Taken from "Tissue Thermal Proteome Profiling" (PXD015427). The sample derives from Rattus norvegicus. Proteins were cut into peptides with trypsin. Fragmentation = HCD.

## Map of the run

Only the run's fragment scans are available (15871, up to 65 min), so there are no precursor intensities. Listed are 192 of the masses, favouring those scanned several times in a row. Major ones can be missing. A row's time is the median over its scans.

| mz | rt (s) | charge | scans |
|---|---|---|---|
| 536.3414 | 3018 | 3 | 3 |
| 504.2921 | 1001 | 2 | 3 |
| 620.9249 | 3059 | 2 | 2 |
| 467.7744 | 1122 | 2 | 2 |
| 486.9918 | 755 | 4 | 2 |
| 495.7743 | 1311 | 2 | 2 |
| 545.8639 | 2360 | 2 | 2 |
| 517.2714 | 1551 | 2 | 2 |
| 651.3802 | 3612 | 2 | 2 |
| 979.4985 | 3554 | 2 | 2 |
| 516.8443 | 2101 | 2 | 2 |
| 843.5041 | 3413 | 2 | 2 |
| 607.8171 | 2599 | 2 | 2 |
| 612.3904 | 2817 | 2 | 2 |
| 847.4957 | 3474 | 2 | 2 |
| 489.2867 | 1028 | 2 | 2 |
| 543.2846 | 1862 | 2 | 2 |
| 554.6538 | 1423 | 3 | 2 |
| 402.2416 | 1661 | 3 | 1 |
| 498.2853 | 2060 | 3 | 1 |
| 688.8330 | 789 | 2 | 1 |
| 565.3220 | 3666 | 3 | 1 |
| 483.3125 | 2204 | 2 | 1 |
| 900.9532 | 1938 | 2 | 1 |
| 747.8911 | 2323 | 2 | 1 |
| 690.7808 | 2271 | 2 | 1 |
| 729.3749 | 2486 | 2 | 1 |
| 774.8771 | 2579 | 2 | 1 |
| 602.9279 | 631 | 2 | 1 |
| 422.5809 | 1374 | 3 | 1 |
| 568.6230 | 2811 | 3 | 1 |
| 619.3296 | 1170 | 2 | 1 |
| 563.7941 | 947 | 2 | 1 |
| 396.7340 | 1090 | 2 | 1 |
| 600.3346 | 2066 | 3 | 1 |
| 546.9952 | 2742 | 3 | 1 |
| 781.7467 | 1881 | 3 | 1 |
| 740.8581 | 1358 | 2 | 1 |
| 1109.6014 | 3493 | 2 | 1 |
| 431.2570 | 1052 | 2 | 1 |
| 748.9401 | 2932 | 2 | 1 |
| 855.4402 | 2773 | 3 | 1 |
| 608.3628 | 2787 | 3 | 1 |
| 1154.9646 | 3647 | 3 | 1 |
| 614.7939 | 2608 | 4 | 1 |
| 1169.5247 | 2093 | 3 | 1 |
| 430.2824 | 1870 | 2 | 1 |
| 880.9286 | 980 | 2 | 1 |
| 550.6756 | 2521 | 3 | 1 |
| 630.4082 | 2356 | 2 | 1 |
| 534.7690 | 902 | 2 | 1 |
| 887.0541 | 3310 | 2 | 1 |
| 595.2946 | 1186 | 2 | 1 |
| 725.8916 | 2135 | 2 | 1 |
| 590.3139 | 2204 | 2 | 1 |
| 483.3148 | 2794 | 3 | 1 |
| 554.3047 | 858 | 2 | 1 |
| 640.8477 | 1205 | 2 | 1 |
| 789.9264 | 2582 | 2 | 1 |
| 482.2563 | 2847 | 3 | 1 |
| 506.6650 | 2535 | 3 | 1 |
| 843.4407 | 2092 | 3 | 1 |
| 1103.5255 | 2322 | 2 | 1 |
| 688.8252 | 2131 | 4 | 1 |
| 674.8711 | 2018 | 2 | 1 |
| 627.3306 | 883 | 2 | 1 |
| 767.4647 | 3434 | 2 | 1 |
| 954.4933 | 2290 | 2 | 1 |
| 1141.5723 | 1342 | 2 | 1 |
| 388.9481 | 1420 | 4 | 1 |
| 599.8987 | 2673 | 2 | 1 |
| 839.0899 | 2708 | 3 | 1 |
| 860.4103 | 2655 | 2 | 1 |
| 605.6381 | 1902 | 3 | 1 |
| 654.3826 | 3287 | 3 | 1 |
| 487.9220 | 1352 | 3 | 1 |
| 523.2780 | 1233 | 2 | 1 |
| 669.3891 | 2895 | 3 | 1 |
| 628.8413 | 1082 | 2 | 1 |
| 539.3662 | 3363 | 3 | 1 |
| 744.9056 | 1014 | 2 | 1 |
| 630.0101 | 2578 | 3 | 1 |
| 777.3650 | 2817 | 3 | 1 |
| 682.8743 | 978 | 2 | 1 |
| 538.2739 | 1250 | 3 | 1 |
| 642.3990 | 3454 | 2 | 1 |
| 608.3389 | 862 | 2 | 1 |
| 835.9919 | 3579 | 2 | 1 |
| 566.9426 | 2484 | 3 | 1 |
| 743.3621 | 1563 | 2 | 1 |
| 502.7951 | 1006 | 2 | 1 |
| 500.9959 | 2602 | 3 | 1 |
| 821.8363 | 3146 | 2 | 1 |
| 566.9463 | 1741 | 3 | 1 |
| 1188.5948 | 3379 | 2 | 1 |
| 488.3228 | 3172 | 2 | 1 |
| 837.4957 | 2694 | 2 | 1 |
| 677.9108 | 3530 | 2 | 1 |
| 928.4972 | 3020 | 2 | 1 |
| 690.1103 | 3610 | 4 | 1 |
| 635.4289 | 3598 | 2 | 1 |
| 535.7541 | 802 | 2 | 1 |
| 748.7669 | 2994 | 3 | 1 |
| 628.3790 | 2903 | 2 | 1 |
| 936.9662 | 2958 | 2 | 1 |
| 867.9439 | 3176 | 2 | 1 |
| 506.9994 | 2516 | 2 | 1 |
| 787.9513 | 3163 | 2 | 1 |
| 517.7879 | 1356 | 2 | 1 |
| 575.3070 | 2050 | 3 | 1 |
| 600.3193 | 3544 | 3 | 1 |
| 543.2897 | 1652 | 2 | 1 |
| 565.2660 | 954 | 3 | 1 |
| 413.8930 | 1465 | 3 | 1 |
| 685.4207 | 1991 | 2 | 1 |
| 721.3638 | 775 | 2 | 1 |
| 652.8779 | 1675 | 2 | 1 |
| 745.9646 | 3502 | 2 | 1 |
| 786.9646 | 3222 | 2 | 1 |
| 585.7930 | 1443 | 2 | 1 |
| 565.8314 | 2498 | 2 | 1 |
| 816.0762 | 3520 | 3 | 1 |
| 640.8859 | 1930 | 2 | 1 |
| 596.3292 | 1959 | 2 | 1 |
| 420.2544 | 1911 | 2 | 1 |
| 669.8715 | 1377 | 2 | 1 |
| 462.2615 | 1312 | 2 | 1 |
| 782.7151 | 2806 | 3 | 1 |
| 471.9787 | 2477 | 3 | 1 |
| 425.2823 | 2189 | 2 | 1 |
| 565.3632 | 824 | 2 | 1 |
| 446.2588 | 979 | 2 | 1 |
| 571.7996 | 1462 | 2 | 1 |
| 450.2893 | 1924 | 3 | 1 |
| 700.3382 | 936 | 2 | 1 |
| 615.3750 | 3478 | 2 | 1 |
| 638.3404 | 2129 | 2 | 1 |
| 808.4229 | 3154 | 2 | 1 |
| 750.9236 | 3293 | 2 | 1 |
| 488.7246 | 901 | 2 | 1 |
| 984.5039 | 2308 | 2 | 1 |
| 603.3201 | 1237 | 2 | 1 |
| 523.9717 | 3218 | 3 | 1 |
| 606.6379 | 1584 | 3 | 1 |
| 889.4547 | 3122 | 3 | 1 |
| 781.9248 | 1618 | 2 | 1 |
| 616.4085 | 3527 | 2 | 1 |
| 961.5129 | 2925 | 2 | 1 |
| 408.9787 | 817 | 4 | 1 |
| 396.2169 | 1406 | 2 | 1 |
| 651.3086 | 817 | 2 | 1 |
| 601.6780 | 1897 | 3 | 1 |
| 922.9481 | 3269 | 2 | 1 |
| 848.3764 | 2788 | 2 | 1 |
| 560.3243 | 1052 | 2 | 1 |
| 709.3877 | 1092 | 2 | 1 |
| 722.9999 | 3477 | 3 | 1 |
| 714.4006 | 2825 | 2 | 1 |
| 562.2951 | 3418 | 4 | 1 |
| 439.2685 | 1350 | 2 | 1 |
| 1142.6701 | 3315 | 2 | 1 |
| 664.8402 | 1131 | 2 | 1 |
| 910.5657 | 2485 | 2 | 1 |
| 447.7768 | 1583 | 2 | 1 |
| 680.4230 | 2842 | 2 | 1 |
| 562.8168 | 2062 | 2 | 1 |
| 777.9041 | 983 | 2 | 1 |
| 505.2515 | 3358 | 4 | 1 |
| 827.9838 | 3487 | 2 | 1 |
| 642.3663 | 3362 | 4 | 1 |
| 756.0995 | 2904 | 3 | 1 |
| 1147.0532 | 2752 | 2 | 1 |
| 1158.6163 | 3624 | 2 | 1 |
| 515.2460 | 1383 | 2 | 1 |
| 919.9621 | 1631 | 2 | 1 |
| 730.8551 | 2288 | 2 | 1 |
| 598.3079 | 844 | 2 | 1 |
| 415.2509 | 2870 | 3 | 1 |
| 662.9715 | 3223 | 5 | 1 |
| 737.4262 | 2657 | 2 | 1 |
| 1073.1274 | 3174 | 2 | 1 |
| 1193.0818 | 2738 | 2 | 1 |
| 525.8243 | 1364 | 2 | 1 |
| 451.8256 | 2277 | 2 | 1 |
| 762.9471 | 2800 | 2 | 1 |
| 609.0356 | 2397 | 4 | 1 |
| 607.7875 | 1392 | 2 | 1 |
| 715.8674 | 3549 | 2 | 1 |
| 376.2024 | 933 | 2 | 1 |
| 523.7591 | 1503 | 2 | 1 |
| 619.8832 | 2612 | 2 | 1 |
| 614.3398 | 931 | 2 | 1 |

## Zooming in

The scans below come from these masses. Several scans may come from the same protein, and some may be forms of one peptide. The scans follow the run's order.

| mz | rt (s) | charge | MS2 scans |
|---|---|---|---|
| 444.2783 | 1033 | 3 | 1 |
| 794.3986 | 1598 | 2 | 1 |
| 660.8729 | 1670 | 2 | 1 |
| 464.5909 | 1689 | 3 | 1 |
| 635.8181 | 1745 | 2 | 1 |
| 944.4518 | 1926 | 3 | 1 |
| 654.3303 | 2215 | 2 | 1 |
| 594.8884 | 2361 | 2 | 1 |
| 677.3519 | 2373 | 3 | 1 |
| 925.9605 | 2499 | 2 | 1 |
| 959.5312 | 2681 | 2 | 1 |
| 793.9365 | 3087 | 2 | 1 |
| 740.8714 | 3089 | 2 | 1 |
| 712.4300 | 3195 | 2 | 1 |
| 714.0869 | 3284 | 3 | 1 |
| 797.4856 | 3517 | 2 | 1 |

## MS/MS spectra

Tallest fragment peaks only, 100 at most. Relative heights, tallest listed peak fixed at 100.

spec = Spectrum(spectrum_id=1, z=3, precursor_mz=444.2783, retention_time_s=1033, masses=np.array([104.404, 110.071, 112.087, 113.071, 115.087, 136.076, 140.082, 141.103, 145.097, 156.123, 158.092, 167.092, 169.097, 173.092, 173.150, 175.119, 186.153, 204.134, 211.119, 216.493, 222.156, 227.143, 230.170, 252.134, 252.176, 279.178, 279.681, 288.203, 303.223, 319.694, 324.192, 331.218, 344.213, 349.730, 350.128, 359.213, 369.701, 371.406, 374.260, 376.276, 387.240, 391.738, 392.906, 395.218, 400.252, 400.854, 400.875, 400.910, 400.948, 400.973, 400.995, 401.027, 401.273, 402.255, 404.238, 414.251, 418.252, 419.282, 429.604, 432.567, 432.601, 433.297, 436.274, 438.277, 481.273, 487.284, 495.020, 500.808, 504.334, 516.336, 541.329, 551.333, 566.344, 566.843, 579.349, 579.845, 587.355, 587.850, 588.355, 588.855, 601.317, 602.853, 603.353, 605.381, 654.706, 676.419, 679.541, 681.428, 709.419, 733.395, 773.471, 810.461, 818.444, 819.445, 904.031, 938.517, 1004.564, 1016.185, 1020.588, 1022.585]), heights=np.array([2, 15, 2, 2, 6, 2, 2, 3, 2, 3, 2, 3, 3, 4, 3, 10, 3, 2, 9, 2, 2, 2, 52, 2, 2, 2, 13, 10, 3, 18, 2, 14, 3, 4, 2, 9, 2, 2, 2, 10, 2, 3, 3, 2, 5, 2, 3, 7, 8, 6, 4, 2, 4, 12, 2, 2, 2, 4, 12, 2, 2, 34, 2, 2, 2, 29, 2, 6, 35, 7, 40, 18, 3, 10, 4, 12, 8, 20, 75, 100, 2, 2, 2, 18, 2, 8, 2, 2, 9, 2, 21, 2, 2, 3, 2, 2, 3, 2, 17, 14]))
Ranked matches:
1. (tmt)-TARPATAGK(tmt) (0.99)
From: Protein RCC2 (Rcc2, F1LVV4)
Annotation:
376.276 y1
433.297 y2
504.334 y3
605.381 y4
676.419 y5
773.471 y6
387.240 y6(2+)
500.808 y8(2+)
331.218 b1
402.255 b2
279.681 b3(2+)
414.251 b6(2+)
588.355 y4-17
541.329 b3-17
319.694 b4-17(2+)
709.419 b5-17
810.461 b6-17
938.517 b8-17
303.223 a1
374.260 a2
438.277 precursor-18(3+)
112.087 R-17 immonium
230.170 tag ion

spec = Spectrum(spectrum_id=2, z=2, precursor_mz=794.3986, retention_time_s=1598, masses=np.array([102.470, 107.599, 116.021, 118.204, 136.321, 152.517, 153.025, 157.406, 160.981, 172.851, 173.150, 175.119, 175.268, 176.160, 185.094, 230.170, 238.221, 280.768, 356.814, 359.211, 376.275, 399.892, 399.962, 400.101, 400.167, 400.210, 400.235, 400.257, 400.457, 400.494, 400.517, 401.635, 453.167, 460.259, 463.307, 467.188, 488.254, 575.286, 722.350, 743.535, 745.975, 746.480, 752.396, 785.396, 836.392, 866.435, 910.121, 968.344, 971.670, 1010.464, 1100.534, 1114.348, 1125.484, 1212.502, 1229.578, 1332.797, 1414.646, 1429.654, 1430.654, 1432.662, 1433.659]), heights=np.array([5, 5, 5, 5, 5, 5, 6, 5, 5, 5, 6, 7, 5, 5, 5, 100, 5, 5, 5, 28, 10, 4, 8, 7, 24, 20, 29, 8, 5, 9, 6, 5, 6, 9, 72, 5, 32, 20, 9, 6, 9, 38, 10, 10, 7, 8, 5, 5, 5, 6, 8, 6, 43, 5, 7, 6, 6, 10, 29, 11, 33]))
Ranked matches:
1. (tmt)-EESFNSSDSK(tmt) (0.99)
From: Ribosome quality control complex subunit NEMF (Nemf, A0A8I6A9M7)
Annotation:
376.275 y1
463.307 y2
752.396 y5
866.435 y6
1100.534 y8
1229.578 y9
359.211 b1
488.254 b2
575.286 b3
722.350 b4
836.392 b5
1010.464 b7
1125.484 b8
1212.502 b9
460.259 a2
785.396 precursor-18(2+)
230.170 tag ion

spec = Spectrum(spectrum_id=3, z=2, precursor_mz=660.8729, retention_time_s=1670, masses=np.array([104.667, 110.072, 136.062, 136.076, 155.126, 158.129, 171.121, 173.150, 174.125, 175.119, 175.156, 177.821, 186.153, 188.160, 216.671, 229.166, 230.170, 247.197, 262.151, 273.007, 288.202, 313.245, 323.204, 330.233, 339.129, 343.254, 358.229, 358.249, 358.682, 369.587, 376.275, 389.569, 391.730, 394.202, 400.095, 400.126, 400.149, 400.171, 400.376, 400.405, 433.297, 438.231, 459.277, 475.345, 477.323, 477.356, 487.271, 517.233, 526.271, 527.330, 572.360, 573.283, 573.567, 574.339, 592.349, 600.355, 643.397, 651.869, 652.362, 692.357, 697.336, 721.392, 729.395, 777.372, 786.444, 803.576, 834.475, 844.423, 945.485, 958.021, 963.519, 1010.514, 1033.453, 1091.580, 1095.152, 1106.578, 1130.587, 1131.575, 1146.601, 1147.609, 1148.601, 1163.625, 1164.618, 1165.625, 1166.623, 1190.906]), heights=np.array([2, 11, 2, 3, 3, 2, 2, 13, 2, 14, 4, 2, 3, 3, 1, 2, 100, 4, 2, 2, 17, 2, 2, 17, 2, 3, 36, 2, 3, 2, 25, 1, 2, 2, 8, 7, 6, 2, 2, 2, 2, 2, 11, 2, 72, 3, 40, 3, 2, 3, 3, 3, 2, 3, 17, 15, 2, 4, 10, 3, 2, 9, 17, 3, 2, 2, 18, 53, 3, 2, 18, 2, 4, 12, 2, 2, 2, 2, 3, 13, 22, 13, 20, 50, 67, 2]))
Ranked matches:
1. (tmt)-QELEDTK(tmt) (0.99)
From: Rho GTPase activating protein 45 (Arhgap45, A0ABK0L8V3)
Annotation:
376.275 y1
477.323 y2
592.349 y3
721.392 y4
834.475 y5
963.519 y6
358.229 b1
487.271 b2
600.355 b3
729.395 b4
844.423 b5
574.339 y3-18
330.233 a1
459.277 a2
572.360 a3
651.869 precursor-18(2+)
652.362 precursor-17(2+)
230.170 tag ion

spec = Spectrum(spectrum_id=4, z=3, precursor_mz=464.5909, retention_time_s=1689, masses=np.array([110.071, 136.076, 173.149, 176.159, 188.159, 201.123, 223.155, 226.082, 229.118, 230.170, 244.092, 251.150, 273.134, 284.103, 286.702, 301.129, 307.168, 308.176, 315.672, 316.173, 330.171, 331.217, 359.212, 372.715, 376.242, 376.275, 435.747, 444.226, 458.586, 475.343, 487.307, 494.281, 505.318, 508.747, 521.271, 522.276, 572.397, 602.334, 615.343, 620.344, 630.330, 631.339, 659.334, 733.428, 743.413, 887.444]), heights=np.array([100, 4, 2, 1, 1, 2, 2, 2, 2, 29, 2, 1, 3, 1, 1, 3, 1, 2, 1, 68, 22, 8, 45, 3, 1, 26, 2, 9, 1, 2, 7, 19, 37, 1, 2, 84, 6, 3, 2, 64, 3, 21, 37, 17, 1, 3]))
Ranked matches:
1. (tmt)-EYHIDEK(tmt) (0.99)
From: UV excision repair protein RAD23 (Rad23a, A6IY71)
Annotation:
376.275 y1
505.318 y2
620.344 y3
733.428 y4
435.747 y5(2+)
359.212 b1
522.276 b2
659.334 b3
330.171 b3(2+)
887.444 b5
444.226 b5(2+)
508.747 b6(2+)
487.307 y2-18
602.334 y3-18
331.217 a1
494.281 a2
631.339 a3
458.586 precursor-18(3+)
201.123 int. ID-28
223.155 int. HI-28
229.118 int. ID
251.150 int. HI
273.134 int. YH-28
301.129 int. YH
110.071 H immonium
136.076 Y immonium
230.170 tag ion

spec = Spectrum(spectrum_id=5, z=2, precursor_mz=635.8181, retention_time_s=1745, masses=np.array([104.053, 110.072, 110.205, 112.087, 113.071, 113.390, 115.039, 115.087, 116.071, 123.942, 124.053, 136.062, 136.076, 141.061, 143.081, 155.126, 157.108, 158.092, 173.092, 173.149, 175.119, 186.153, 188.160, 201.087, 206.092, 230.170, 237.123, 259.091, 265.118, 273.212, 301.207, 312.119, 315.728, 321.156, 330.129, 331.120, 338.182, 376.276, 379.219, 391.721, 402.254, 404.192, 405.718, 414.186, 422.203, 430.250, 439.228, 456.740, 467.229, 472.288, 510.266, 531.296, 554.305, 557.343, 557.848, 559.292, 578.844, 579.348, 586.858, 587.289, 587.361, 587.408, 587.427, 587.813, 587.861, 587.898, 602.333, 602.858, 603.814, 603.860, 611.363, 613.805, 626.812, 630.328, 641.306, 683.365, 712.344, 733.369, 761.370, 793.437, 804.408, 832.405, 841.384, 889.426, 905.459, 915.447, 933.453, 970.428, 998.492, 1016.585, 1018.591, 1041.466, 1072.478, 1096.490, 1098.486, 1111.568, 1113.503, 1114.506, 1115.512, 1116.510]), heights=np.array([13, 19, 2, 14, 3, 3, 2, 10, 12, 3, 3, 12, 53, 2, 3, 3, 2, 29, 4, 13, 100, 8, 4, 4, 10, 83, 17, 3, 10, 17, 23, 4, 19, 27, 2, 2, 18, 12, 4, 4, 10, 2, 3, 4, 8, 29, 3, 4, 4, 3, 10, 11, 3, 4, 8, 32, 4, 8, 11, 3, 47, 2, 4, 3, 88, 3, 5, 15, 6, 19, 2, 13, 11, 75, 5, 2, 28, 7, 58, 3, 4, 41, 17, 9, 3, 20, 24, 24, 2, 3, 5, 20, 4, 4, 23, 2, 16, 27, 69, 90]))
Ranked matches:
1. (tmt)-AEEAMATYR (0.99)
From: Rho GTPase activating protein 45 (Arhgap45, A0ABK0L8V3)
Annotation:
175.119 y1
338.182 y2
439.228 y3
510.266 y4
641.306 y5
321.156 y5(2+)
712.344 y6
841.384 y7
970.428 y8
301.207 b1
430.250 b2
559.292 b3
630.328 b4
761.370 b5
832.405 b6
933.453 b7
157.108 y1-18
158.092 y1-17
422.203 y3-17
915.447 b7-18
273.212 a1
402.254 a2
531.296 a3
602.333 a4
733.369 a5
804.408 a6
905.459 a7
626.812 precursor-18(2+)
173.092 int. AT
201.087 int. EA
237.123 int. TY-28
259.091 int. EE
265.118 int. TY
312.119 int. EEA-18
330.129 int. EEA
104.053 M immonium
112.087 R-17 immonium
136.076 Y immonium
230.170 tag ion

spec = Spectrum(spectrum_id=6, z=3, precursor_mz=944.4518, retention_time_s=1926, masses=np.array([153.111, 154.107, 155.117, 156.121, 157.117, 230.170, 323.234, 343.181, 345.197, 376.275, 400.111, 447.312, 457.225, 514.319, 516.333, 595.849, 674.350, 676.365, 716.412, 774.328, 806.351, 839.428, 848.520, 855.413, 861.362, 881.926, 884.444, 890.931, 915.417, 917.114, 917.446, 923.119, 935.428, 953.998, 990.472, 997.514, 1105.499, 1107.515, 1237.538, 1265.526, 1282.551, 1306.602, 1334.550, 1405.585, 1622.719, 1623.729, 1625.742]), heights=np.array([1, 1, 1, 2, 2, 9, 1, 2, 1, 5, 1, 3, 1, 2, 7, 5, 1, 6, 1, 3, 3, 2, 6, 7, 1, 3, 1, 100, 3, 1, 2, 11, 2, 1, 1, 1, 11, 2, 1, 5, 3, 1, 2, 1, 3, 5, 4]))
Ranked matches:
1. (tmt)-GM(ox)C(cam)EDSPQTSSTDLSSEELRK(tmt) (0.75)
From: Ataxin-3 (Atxn3, O35815), if the peptide is right
Annotation:
376.275 y1
323.234 y3(2+)
595.849 y8(2+)
953.998 y15(2+)
997.514 y16(2+)
774.328 b5-64
861.362 b6-64
923.119 precursor-64(3+)
230.170 tag ion

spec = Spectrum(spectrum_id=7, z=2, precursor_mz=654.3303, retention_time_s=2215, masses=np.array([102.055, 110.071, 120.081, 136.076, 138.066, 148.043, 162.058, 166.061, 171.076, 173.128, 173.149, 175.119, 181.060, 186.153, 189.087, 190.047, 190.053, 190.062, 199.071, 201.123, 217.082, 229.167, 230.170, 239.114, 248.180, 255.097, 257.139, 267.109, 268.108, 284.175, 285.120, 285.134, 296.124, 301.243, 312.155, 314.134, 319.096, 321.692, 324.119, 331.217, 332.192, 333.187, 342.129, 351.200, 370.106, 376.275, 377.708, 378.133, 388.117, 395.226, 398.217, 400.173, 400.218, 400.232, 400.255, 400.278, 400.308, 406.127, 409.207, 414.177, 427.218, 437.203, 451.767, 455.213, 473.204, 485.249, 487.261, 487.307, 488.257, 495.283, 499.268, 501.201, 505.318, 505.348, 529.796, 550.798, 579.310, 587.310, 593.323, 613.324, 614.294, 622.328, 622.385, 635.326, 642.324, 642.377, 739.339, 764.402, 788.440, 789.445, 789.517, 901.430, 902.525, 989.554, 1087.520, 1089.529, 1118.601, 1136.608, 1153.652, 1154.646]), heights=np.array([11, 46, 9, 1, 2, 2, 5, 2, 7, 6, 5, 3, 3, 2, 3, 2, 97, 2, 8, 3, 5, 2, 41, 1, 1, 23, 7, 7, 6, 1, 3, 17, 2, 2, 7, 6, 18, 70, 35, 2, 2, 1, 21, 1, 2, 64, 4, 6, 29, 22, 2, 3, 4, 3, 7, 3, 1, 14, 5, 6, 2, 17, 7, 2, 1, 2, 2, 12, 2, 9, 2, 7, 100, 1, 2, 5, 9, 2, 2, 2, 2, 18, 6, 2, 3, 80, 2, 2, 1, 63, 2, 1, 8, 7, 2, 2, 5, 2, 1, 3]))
Ranked matches:
1. (ac)-M(ox)ESIFHEK(tmt) (0.99)
From: Ataxin-3 (Atxn3, O35815)
Annotation:
376.275 y1
505.318 y2
642.377 y3
789.445 y4
395.226 y4(2+)
902.525 y5
451.767 y5(2+)
989.554 y6
495.283 y6(2+)
1118.601 y7
190.053 b1
319.096 b2
406.127 b3
487.307 y2-18
550.798 y7-18(2+)
255.097 b2-64
342.129 b3-64
388.117 b3-18
455.213 b4-64
501.201 b4-18
739.339 b6-64
162.058 a1
378.133 a3
622.328 precursor-64(2+)
173.128 int. SI-28
189.087 int. ES-28
199.071 int. ES-18
201.123 int. SI
217.082 int. ES
239.114 int. HE-28
257.139 int. FH-28
267.109 int. HE
285.134 int. FH
398.217 int. IFH
414.177 int. FHE
485.249 int. SIFH
102.055 E immonium
110.071 H immonium
120.081 F immonium
230.170 tag ion

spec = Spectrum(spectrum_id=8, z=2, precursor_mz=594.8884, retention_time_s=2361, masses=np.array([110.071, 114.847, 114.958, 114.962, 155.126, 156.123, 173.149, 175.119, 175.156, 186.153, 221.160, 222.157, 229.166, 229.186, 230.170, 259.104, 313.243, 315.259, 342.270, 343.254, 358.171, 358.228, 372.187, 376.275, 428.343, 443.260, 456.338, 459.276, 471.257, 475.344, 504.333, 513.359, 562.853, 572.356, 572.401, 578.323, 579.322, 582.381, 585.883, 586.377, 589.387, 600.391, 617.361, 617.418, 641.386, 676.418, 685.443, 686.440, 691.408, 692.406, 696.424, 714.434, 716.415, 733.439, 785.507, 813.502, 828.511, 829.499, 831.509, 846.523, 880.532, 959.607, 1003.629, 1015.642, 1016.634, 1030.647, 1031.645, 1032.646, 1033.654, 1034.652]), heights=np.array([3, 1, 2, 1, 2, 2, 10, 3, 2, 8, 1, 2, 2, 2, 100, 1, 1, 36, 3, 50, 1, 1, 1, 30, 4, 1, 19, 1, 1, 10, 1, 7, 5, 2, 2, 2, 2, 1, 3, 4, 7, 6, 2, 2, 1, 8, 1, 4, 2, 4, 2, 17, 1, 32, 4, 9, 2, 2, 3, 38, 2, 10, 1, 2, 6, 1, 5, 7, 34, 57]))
Ranked matches:
1. (tmt)-IIGSNVK(tmt) (0.99)
From: Glycerol-3-phosphate dehydrogenase [NAD(+)] (Gpd1l, D3ZAP9)
Annotation:
376.275 y1
475.344 y2
589.387 y3
676.418 y4
733.439 y5
846.523 y6
343.254 b1
456.338 b2
513.359 b3
600.391 b4
714.434 b5
813.502 b6
572.356 y3-17
716.415 y5-17
828.511 y6-18
829.499 y6-17
582.381 b4-18
696.424 b5-18
315.259 a1
428.343 a2
686.440 a5
785.507 a6
585.883 precursor-18(2+)
586.377 precursor-17(2+)
259.104 int. GSN
358.171 int. GSNV
372.187 int. IGSN
230.170 tag ion

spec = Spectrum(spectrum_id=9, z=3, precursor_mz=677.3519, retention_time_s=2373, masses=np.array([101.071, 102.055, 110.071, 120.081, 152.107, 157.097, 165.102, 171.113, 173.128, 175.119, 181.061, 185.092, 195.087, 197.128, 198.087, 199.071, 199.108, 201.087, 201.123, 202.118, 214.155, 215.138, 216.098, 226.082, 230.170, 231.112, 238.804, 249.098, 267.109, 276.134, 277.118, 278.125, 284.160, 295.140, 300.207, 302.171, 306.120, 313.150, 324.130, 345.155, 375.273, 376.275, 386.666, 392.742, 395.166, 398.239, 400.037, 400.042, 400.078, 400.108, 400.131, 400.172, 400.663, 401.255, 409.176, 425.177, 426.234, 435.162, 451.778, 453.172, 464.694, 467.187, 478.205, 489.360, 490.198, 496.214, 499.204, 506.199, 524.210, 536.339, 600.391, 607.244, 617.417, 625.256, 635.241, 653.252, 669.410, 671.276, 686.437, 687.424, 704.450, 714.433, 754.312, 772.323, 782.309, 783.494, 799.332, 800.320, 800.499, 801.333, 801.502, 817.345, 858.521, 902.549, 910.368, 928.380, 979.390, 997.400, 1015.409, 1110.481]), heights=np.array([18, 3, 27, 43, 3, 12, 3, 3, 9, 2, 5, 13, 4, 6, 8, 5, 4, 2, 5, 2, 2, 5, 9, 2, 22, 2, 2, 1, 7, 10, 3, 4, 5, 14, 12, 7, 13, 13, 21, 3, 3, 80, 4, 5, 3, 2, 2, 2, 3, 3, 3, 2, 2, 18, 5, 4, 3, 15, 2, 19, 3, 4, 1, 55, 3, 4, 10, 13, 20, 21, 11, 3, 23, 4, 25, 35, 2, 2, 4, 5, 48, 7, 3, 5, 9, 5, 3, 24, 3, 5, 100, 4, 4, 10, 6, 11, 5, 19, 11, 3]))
Ranked matches:
1. EGHEAEFQSLTPSQIK(tmt) (0.99)
From: Similar to human chromosome 1 open reading frame 198 (C19h1orf198, D3ZY47)
Annotation:
376.275 y1
489.360 y2
617.417 y3
704.450 y4
801.502 y5
401.255 y5(2+)
902.549 y6
451.778 y6(2+)
324.130 b3
453.172 b4
524.210 b5
653.252 b6
800.320 b7
400.663 b7(2+)
928.380 b8
464.694 b8(2+)
1015.409 b9
600.391 y3-17
686.437 y4-18
687.424 y4-17
783.494 y5-18
392.742 y5-17(2+)
306.120 b3-18
435.162 b4-18
506.199 b5-18
635.241 b6-18
782.309 b7-18
910.368 b8-18
997.400 b9-18
499.204 b9-18(2+)
1110.481 b10-18
102.055 a1
425.177 a4
496.214 a5
625.256 a6
772.323 a7
157.097 int. PS-28
171.113 int. TP-28
173.128 int. SL-28
185.092 int. PS
195.087 int. GH
197.128 int. LT-18
198.087 int. QS-18
199.108 int. TP
201.087 int. EA
201.123 int. SL
215.138 int. LT
216.098 int. QS
249.098 int. HE-18
267.109 int. HE
276.134 int. FQ
277.118 int. EF
284.160 int. SLT-18
295.140 int. PSQ-18
302.171 int. SLT
313.150 int. PSQ
395.166 int. GHEA
426.234 int. PSQI
467.187 int. HEAE
101.071 Q immonium
110.071 H immonium
120.081 F immonium
230.170 tag ion

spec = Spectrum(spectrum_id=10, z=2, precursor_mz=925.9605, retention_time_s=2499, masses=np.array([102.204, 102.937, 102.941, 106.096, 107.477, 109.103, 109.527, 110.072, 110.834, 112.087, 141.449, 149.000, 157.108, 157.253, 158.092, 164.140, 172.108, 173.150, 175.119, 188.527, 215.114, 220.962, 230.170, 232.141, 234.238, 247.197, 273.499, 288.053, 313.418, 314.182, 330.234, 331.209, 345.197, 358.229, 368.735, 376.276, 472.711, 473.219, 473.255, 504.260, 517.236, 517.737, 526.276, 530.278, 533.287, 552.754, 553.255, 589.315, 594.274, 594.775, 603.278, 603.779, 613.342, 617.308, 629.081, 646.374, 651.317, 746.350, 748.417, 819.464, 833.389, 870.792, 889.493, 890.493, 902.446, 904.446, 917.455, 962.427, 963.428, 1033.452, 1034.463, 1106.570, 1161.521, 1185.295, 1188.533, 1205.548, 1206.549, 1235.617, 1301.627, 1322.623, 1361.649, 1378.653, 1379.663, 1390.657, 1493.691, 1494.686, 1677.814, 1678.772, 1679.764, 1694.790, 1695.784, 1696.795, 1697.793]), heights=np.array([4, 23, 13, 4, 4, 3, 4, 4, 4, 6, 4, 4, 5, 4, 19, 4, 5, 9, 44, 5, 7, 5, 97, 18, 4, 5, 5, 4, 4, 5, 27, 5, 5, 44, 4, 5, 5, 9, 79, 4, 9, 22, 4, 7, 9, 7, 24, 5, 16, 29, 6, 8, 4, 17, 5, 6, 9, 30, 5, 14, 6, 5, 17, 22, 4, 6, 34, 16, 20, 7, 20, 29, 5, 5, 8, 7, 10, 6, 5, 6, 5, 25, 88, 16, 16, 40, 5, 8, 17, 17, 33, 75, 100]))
Ranked matches:
1. (tmt)-QDGSESEAATLAMVGR (0.99)
From: Rho GTPase activating protein 45 (Arhgap45, A0ABK0L8V3)
Annotation:
175.119 y1
232.141 y2
331.209 y3
533.287 y5
646.374 y6
889.493 y9
1378.653 y14
1493.691 y15
358.229 b1
473.255 b2
530.278 b3
617.308 b4
746.350 b5
833.389 b6
962.427 b7
1033.452 b8
1205.548 b10
157.108 y1-18
158.092 y1-17
215.114 y2-17
314.182 y3-17
1361.649 y14-17
1188.533 b10-17
330.234 a1
589.315 a4
917.455 precursor-17(2+)
112.087 R-17 immonium
230.170 tag ion
963.428 b7+i
1206.549 b10+i

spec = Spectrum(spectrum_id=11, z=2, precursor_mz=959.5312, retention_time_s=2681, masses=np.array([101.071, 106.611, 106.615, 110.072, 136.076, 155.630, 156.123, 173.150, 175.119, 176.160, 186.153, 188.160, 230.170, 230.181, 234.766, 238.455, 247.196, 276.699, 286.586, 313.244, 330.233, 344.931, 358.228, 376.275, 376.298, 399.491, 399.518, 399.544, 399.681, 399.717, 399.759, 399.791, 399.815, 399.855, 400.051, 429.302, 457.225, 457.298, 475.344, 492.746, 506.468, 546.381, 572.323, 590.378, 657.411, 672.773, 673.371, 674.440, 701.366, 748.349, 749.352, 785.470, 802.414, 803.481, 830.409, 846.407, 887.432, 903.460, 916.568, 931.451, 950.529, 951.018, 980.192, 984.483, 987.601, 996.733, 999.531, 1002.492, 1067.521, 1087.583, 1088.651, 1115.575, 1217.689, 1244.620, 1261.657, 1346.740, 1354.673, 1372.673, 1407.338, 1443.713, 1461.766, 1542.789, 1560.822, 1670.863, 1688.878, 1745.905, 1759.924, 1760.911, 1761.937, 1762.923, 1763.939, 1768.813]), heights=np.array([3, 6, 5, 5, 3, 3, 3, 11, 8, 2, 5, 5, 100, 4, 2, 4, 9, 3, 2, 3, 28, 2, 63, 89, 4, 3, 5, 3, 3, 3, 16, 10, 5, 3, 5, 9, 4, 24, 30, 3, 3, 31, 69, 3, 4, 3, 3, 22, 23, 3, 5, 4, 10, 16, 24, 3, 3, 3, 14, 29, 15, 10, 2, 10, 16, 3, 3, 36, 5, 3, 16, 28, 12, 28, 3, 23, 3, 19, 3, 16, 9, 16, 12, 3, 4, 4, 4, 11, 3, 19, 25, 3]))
Ranked matches:
1. (tmt)-QVDEETALEQAVK(tmt) (0.99)
From: Calcineurin-binding protein cabin-1 (Cabin1, O88480)
Annotation:
376.275 y1
475.344 y2
546.381 y3
674.440 y4
803.481 y5
916.568 y6
987.601 y7
1088.651 y8
1217.689 y9
1346.740 y10
1461.766 y11
1560.822 y12
358.228 b1
457.298 b2
572.323 b3
701.366 b4
830.409 b5
931.451 b6
1002.492 b7
1115.575 b8
1244.620 b9
1372.673 b10
1443.713 b11
1542.789 b12
657.411 y4-17
785.470 y5-18
984.483 b7-18
1354.673 b10-18
330.233 a1
429.302 a2
673.371 a4
802.414 a5
903.460 a6
1087.583 a8
950.529 precursor-18(2+)
951.018 precursor-17(2+)
101.071 Q immonium
230.170 tag ion

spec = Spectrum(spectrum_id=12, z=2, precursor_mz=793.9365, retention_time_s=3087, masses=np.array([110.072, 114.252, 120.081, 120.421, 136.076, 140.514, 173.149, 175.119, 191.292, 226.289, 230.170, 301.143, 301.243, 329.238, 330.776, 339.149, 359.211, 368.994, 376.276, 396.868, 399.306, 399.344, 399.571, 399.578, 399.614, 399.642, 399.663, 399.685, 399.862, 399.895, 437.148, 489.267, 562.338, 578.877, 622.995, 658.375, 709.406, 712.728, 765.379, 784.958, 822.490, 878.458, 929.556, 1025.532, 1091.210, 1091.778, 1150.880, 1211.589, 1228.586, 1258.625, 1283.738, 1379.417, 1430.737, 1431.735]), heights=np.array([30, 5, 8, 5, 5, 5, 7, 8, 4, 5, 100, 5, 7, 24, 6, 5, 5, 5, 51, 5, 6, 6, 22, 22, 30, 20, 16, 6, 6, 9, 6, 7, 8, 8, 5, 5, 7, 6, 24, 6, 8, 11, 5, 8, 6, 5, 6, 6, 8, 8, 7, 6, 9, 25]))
Ranked matches:
1. (tmt)-VC(cam)FELFADK(tmt) (0.99)
From: Peptidyl-prolyl cis-trans isomerase A (Ppia, P10111)
Annotation:
376.276 y1
562.338 y3
709.406 y4
822.490 y5
1258.625 y8
329.238 b1
489.267 b2
765.379 b4
878.458 b5
1025.532 b6
1211.589 b8
301.243 a1
437.148 int. C(cam)FE
120.081 F immonium
230.170 tag ion

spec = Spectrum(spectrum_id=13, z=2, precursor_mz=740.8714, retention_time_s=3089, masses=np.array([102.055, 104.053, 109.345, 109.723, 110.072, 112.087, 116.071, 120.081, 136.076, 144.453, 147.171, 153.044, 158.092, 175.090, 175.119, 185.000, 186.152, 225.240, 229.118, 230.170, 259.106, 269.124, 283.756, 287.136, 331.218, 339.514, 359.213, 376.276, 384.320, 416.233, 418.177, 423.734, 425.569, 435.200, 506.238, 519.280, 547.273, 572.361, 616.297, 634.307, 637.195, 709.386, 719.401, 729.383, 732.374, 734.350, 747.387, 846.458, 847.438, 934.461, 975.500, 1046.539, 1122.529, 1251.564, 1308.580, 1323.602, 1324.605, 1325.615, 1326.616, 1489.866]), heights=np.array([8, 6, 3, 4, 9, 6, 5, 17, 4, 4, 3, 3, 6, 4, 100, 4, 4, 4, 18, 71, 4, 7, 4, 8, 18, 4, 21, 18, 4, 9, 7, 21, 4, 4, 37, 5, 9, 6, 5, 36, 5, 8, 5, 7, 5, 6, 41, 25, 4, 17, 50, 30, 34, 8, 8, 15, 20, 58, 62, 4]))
Ranked matches:
1. (tmt)-EGMSIVEAMER (0.99)
From: Peptidyl-prolyl cis-trans isomerase A (Ppia, P10111)
Annotation:
175.119 y1
435.200 y3
506.238 y4
734.350 y6
847.438 y7
934.461 y8
1122.529 y10
359.213 b1
416.233 b2
547.273 b3
634.307 b4
747.387 b5
846.458 b6
975.500 b7
1046.539 b8
158.092 y1-17
287.136 y2-17
418.177 y3-17
616.297 b4-18
729.383 b5-18
331.218 a1
519.280 a3
229.118 int. VE
102.055 E immonium
104.053 M immonium
112.087 R-17 immonium
230.170 tag ion

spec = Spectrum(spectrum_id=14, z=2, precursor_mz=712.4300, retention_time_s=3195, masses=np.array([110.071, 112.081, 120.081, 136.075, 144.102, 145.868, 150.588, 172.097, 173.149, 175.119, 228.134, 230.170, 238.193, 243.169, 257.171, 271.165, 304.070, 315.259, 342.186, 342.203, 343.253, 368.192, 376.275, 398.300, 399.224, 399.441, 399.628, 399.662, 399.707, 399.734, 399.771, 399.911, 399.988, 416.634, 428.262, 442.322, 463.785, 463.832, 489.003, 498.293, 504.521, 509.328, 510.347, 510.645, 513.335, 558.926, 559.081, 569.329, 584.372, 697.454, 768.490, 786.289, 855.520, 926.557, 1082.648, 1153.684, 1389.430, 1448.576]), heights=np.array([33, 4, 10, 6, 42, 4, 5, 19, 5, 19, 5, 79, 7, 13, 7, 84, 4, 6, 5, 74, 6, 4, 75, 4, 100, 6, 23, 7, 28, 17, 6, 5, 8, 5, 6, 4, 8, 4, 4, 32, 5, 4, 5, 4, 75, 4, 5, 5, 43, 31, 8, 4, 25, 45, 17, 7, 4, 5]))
Ranked matches: no peptide assigned

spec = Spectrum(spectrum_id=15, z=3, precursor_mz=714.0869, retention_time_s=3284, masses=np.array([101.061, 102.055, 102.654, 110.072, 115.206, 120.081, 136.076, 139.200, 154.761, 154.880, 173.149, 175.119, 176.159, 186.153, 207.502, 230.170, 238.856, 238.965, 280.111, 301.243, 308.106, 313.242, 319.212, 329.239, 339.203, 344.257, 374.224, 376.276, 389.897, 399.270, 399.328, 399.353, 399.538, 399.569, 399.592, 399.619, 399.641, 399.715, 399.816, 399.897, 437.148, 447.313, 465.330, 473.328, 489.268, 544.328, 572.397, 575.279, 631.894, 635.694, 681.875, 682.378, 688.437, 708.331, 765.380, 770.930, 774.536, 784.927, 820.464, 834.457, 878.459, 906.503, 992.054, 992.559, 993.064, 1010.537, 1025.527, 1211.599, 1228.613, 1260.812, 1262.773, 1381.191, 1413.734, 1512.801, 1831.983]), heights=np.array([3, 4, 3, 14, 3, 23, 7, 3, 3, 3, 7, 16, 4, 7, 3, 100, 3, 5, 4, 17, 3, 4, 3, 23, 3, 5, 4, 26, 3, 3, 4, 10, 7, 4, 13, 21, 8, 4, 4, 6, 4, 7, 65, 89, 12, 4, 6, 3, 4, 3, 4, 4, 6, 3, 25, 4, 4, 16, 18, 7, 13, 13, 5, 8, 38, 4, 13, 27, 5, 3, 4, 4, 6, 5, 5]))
Relative to scan 12, the neutral mass is about 553.38 Da heavier. Recurring here: scan 12's b1, b2, b4, b5, b6, b8 and y1. Shifted by that mass: that scan's y4 to 1262.773 (y7 here).
Ranked matches:
1. (tmt)-VC(cam)FELFADK(tmt)VPK(tmt) (0.99)
From: Peptidyl-prolyl cis-trans isomerase A (Ppia, P10111)
Annotation:
376.276 y1
473.328 y2
572.397 y3
465.330 y4(2+)
1262.773 y7
631.894 y7(2+)
688.437 y8(2+)
906.503 y11(2+)
329.239 b1
489.268 b2
765.380 b4
878.459 b5
1025.527 b6
1211.599 b8
784.927 b9(2+)
834.457 b10(2+)
301.243 a1
280.111 int. C(cam)F-28
308.106 int. C(cam)F
437.148 int. C(cam)FE
544.328 int. ADK(tmt)
102.055 E immonium
120.081 F immonium
230.170 tag ion

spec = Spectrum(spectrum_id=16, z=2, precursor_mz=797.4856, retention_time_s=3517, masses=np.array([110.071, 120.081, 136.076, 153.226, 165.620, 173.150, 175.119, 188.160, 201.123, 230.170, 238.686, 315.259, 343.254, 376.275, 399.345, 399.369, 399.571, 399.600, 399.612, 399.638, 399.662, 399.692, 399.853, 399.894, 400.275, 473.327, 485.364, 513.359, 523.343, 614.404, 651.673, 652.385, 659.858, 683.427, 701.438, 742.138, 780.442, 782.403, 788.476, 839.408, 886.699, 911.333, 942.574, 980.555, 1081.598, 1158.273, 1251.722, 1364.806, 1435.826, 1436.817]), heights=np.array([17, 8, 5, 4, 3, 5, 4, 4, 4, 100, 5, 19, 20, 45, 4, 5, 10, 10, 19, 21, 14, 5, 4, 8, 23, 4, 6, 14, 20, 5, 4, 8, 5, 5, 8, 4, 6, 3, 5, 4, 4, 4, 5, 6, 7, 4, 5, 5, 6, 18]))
Ranked matches:
1. (tmt)-LGITSLQEFK(tmt) (0.99)
From: Tumor protein D52 (Tpd52, A0ABK0LBP7)
Annotation:
376.275 y1
523.343 y2
652.385 y3
780.442 y4
980.555 y6
1081.598 y7
1251.722 y9
343.254 b1
400.275 b2
513.359 b3
614.404 b4
701.438 b5
942.574 b7
683.427 b5-18
315.259 a1
485.364 a3
788.476 precursor-18(2+)
201.123 int. SL
120.081 F immonium
230.170 tag ion

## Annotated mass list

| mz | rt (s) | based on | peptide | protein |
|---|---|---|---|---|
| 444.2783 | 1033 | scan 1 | (tmt)-TARPATAGK(tmt) | Rcc2 |
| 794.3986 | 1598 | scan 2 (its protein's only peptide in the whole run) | (tmt)-EESFNSSDSK(tmt) | Nemf (rests on one peptide) |
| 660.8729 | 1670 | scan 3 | (tmt)-QELEDTK(tmt) | Arhgap45 |
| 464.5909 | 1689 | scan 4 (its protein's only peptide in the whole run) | (tmt)-EYHIDEK(tmt) | Rad23a (rests on one peptide) |
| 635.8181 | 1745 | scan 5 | (tmt)-AEEAMATYR | Arhgap45 |
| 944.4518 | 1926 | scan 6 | (tmt)-GM(ox)C(cam)EDSPQTSSTDLSSEELRK(tmt) (uncertain) | Atxn3, if the peptide is right |
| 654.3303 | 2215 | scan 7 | (ac)-M(ox)ESIFHEK(tmt) | Atxn3 |
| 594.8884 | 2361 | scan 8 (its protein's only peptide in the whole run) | (tmt)-IIGSNVK(tmt) | Gpd1l (rests on one peptide) |
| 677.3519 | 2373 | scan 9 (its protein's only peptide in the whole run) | EGHEAEFQSLTPSQIK(tmt) | C19h1orf198 (rests on one peptide) |
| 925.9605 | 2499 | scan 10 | (tmt)-QDGSESEAATLAMVGR | Arhgap45 |
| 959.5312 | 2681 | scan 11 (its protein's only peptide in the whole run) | (tmt)-QVDEETALEQAVK(tmt) | Cabin1 (rests on one peptide) |
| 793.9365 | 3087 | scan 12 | (tmt)-VC(cam)FELFADK(tmt) | Ppia |
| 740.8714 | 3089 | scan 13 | (tmt)-EGMSIVEAMER | Ppia |
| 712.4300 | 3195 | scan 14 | no label | - |
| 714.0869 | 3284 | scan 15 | (tmt)-VC(cam)FELFADK(tmt)VPK(tmt) | Ppia |
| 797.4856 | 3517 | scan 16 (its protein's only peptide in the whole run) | (tmt)-LGITSLQEFK(tmt) | Tpd52 (rests on one peptide) |

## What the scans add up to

- Scans 3, 5 and 10: 3 peptides of Rho GTPase activating protein 45 (Arhgap45, A0ABK0L8V3). These scans cover residues 519-527, 538-544 and 933-948 of its 1177 residues.
- Scans 12, 13 and 15: 3 peptides of Peptidyl-prolyl cis-trans isomerase A (Ppia, P10111). These scans cover residues 20-31 and 134-144 of its 164 residues.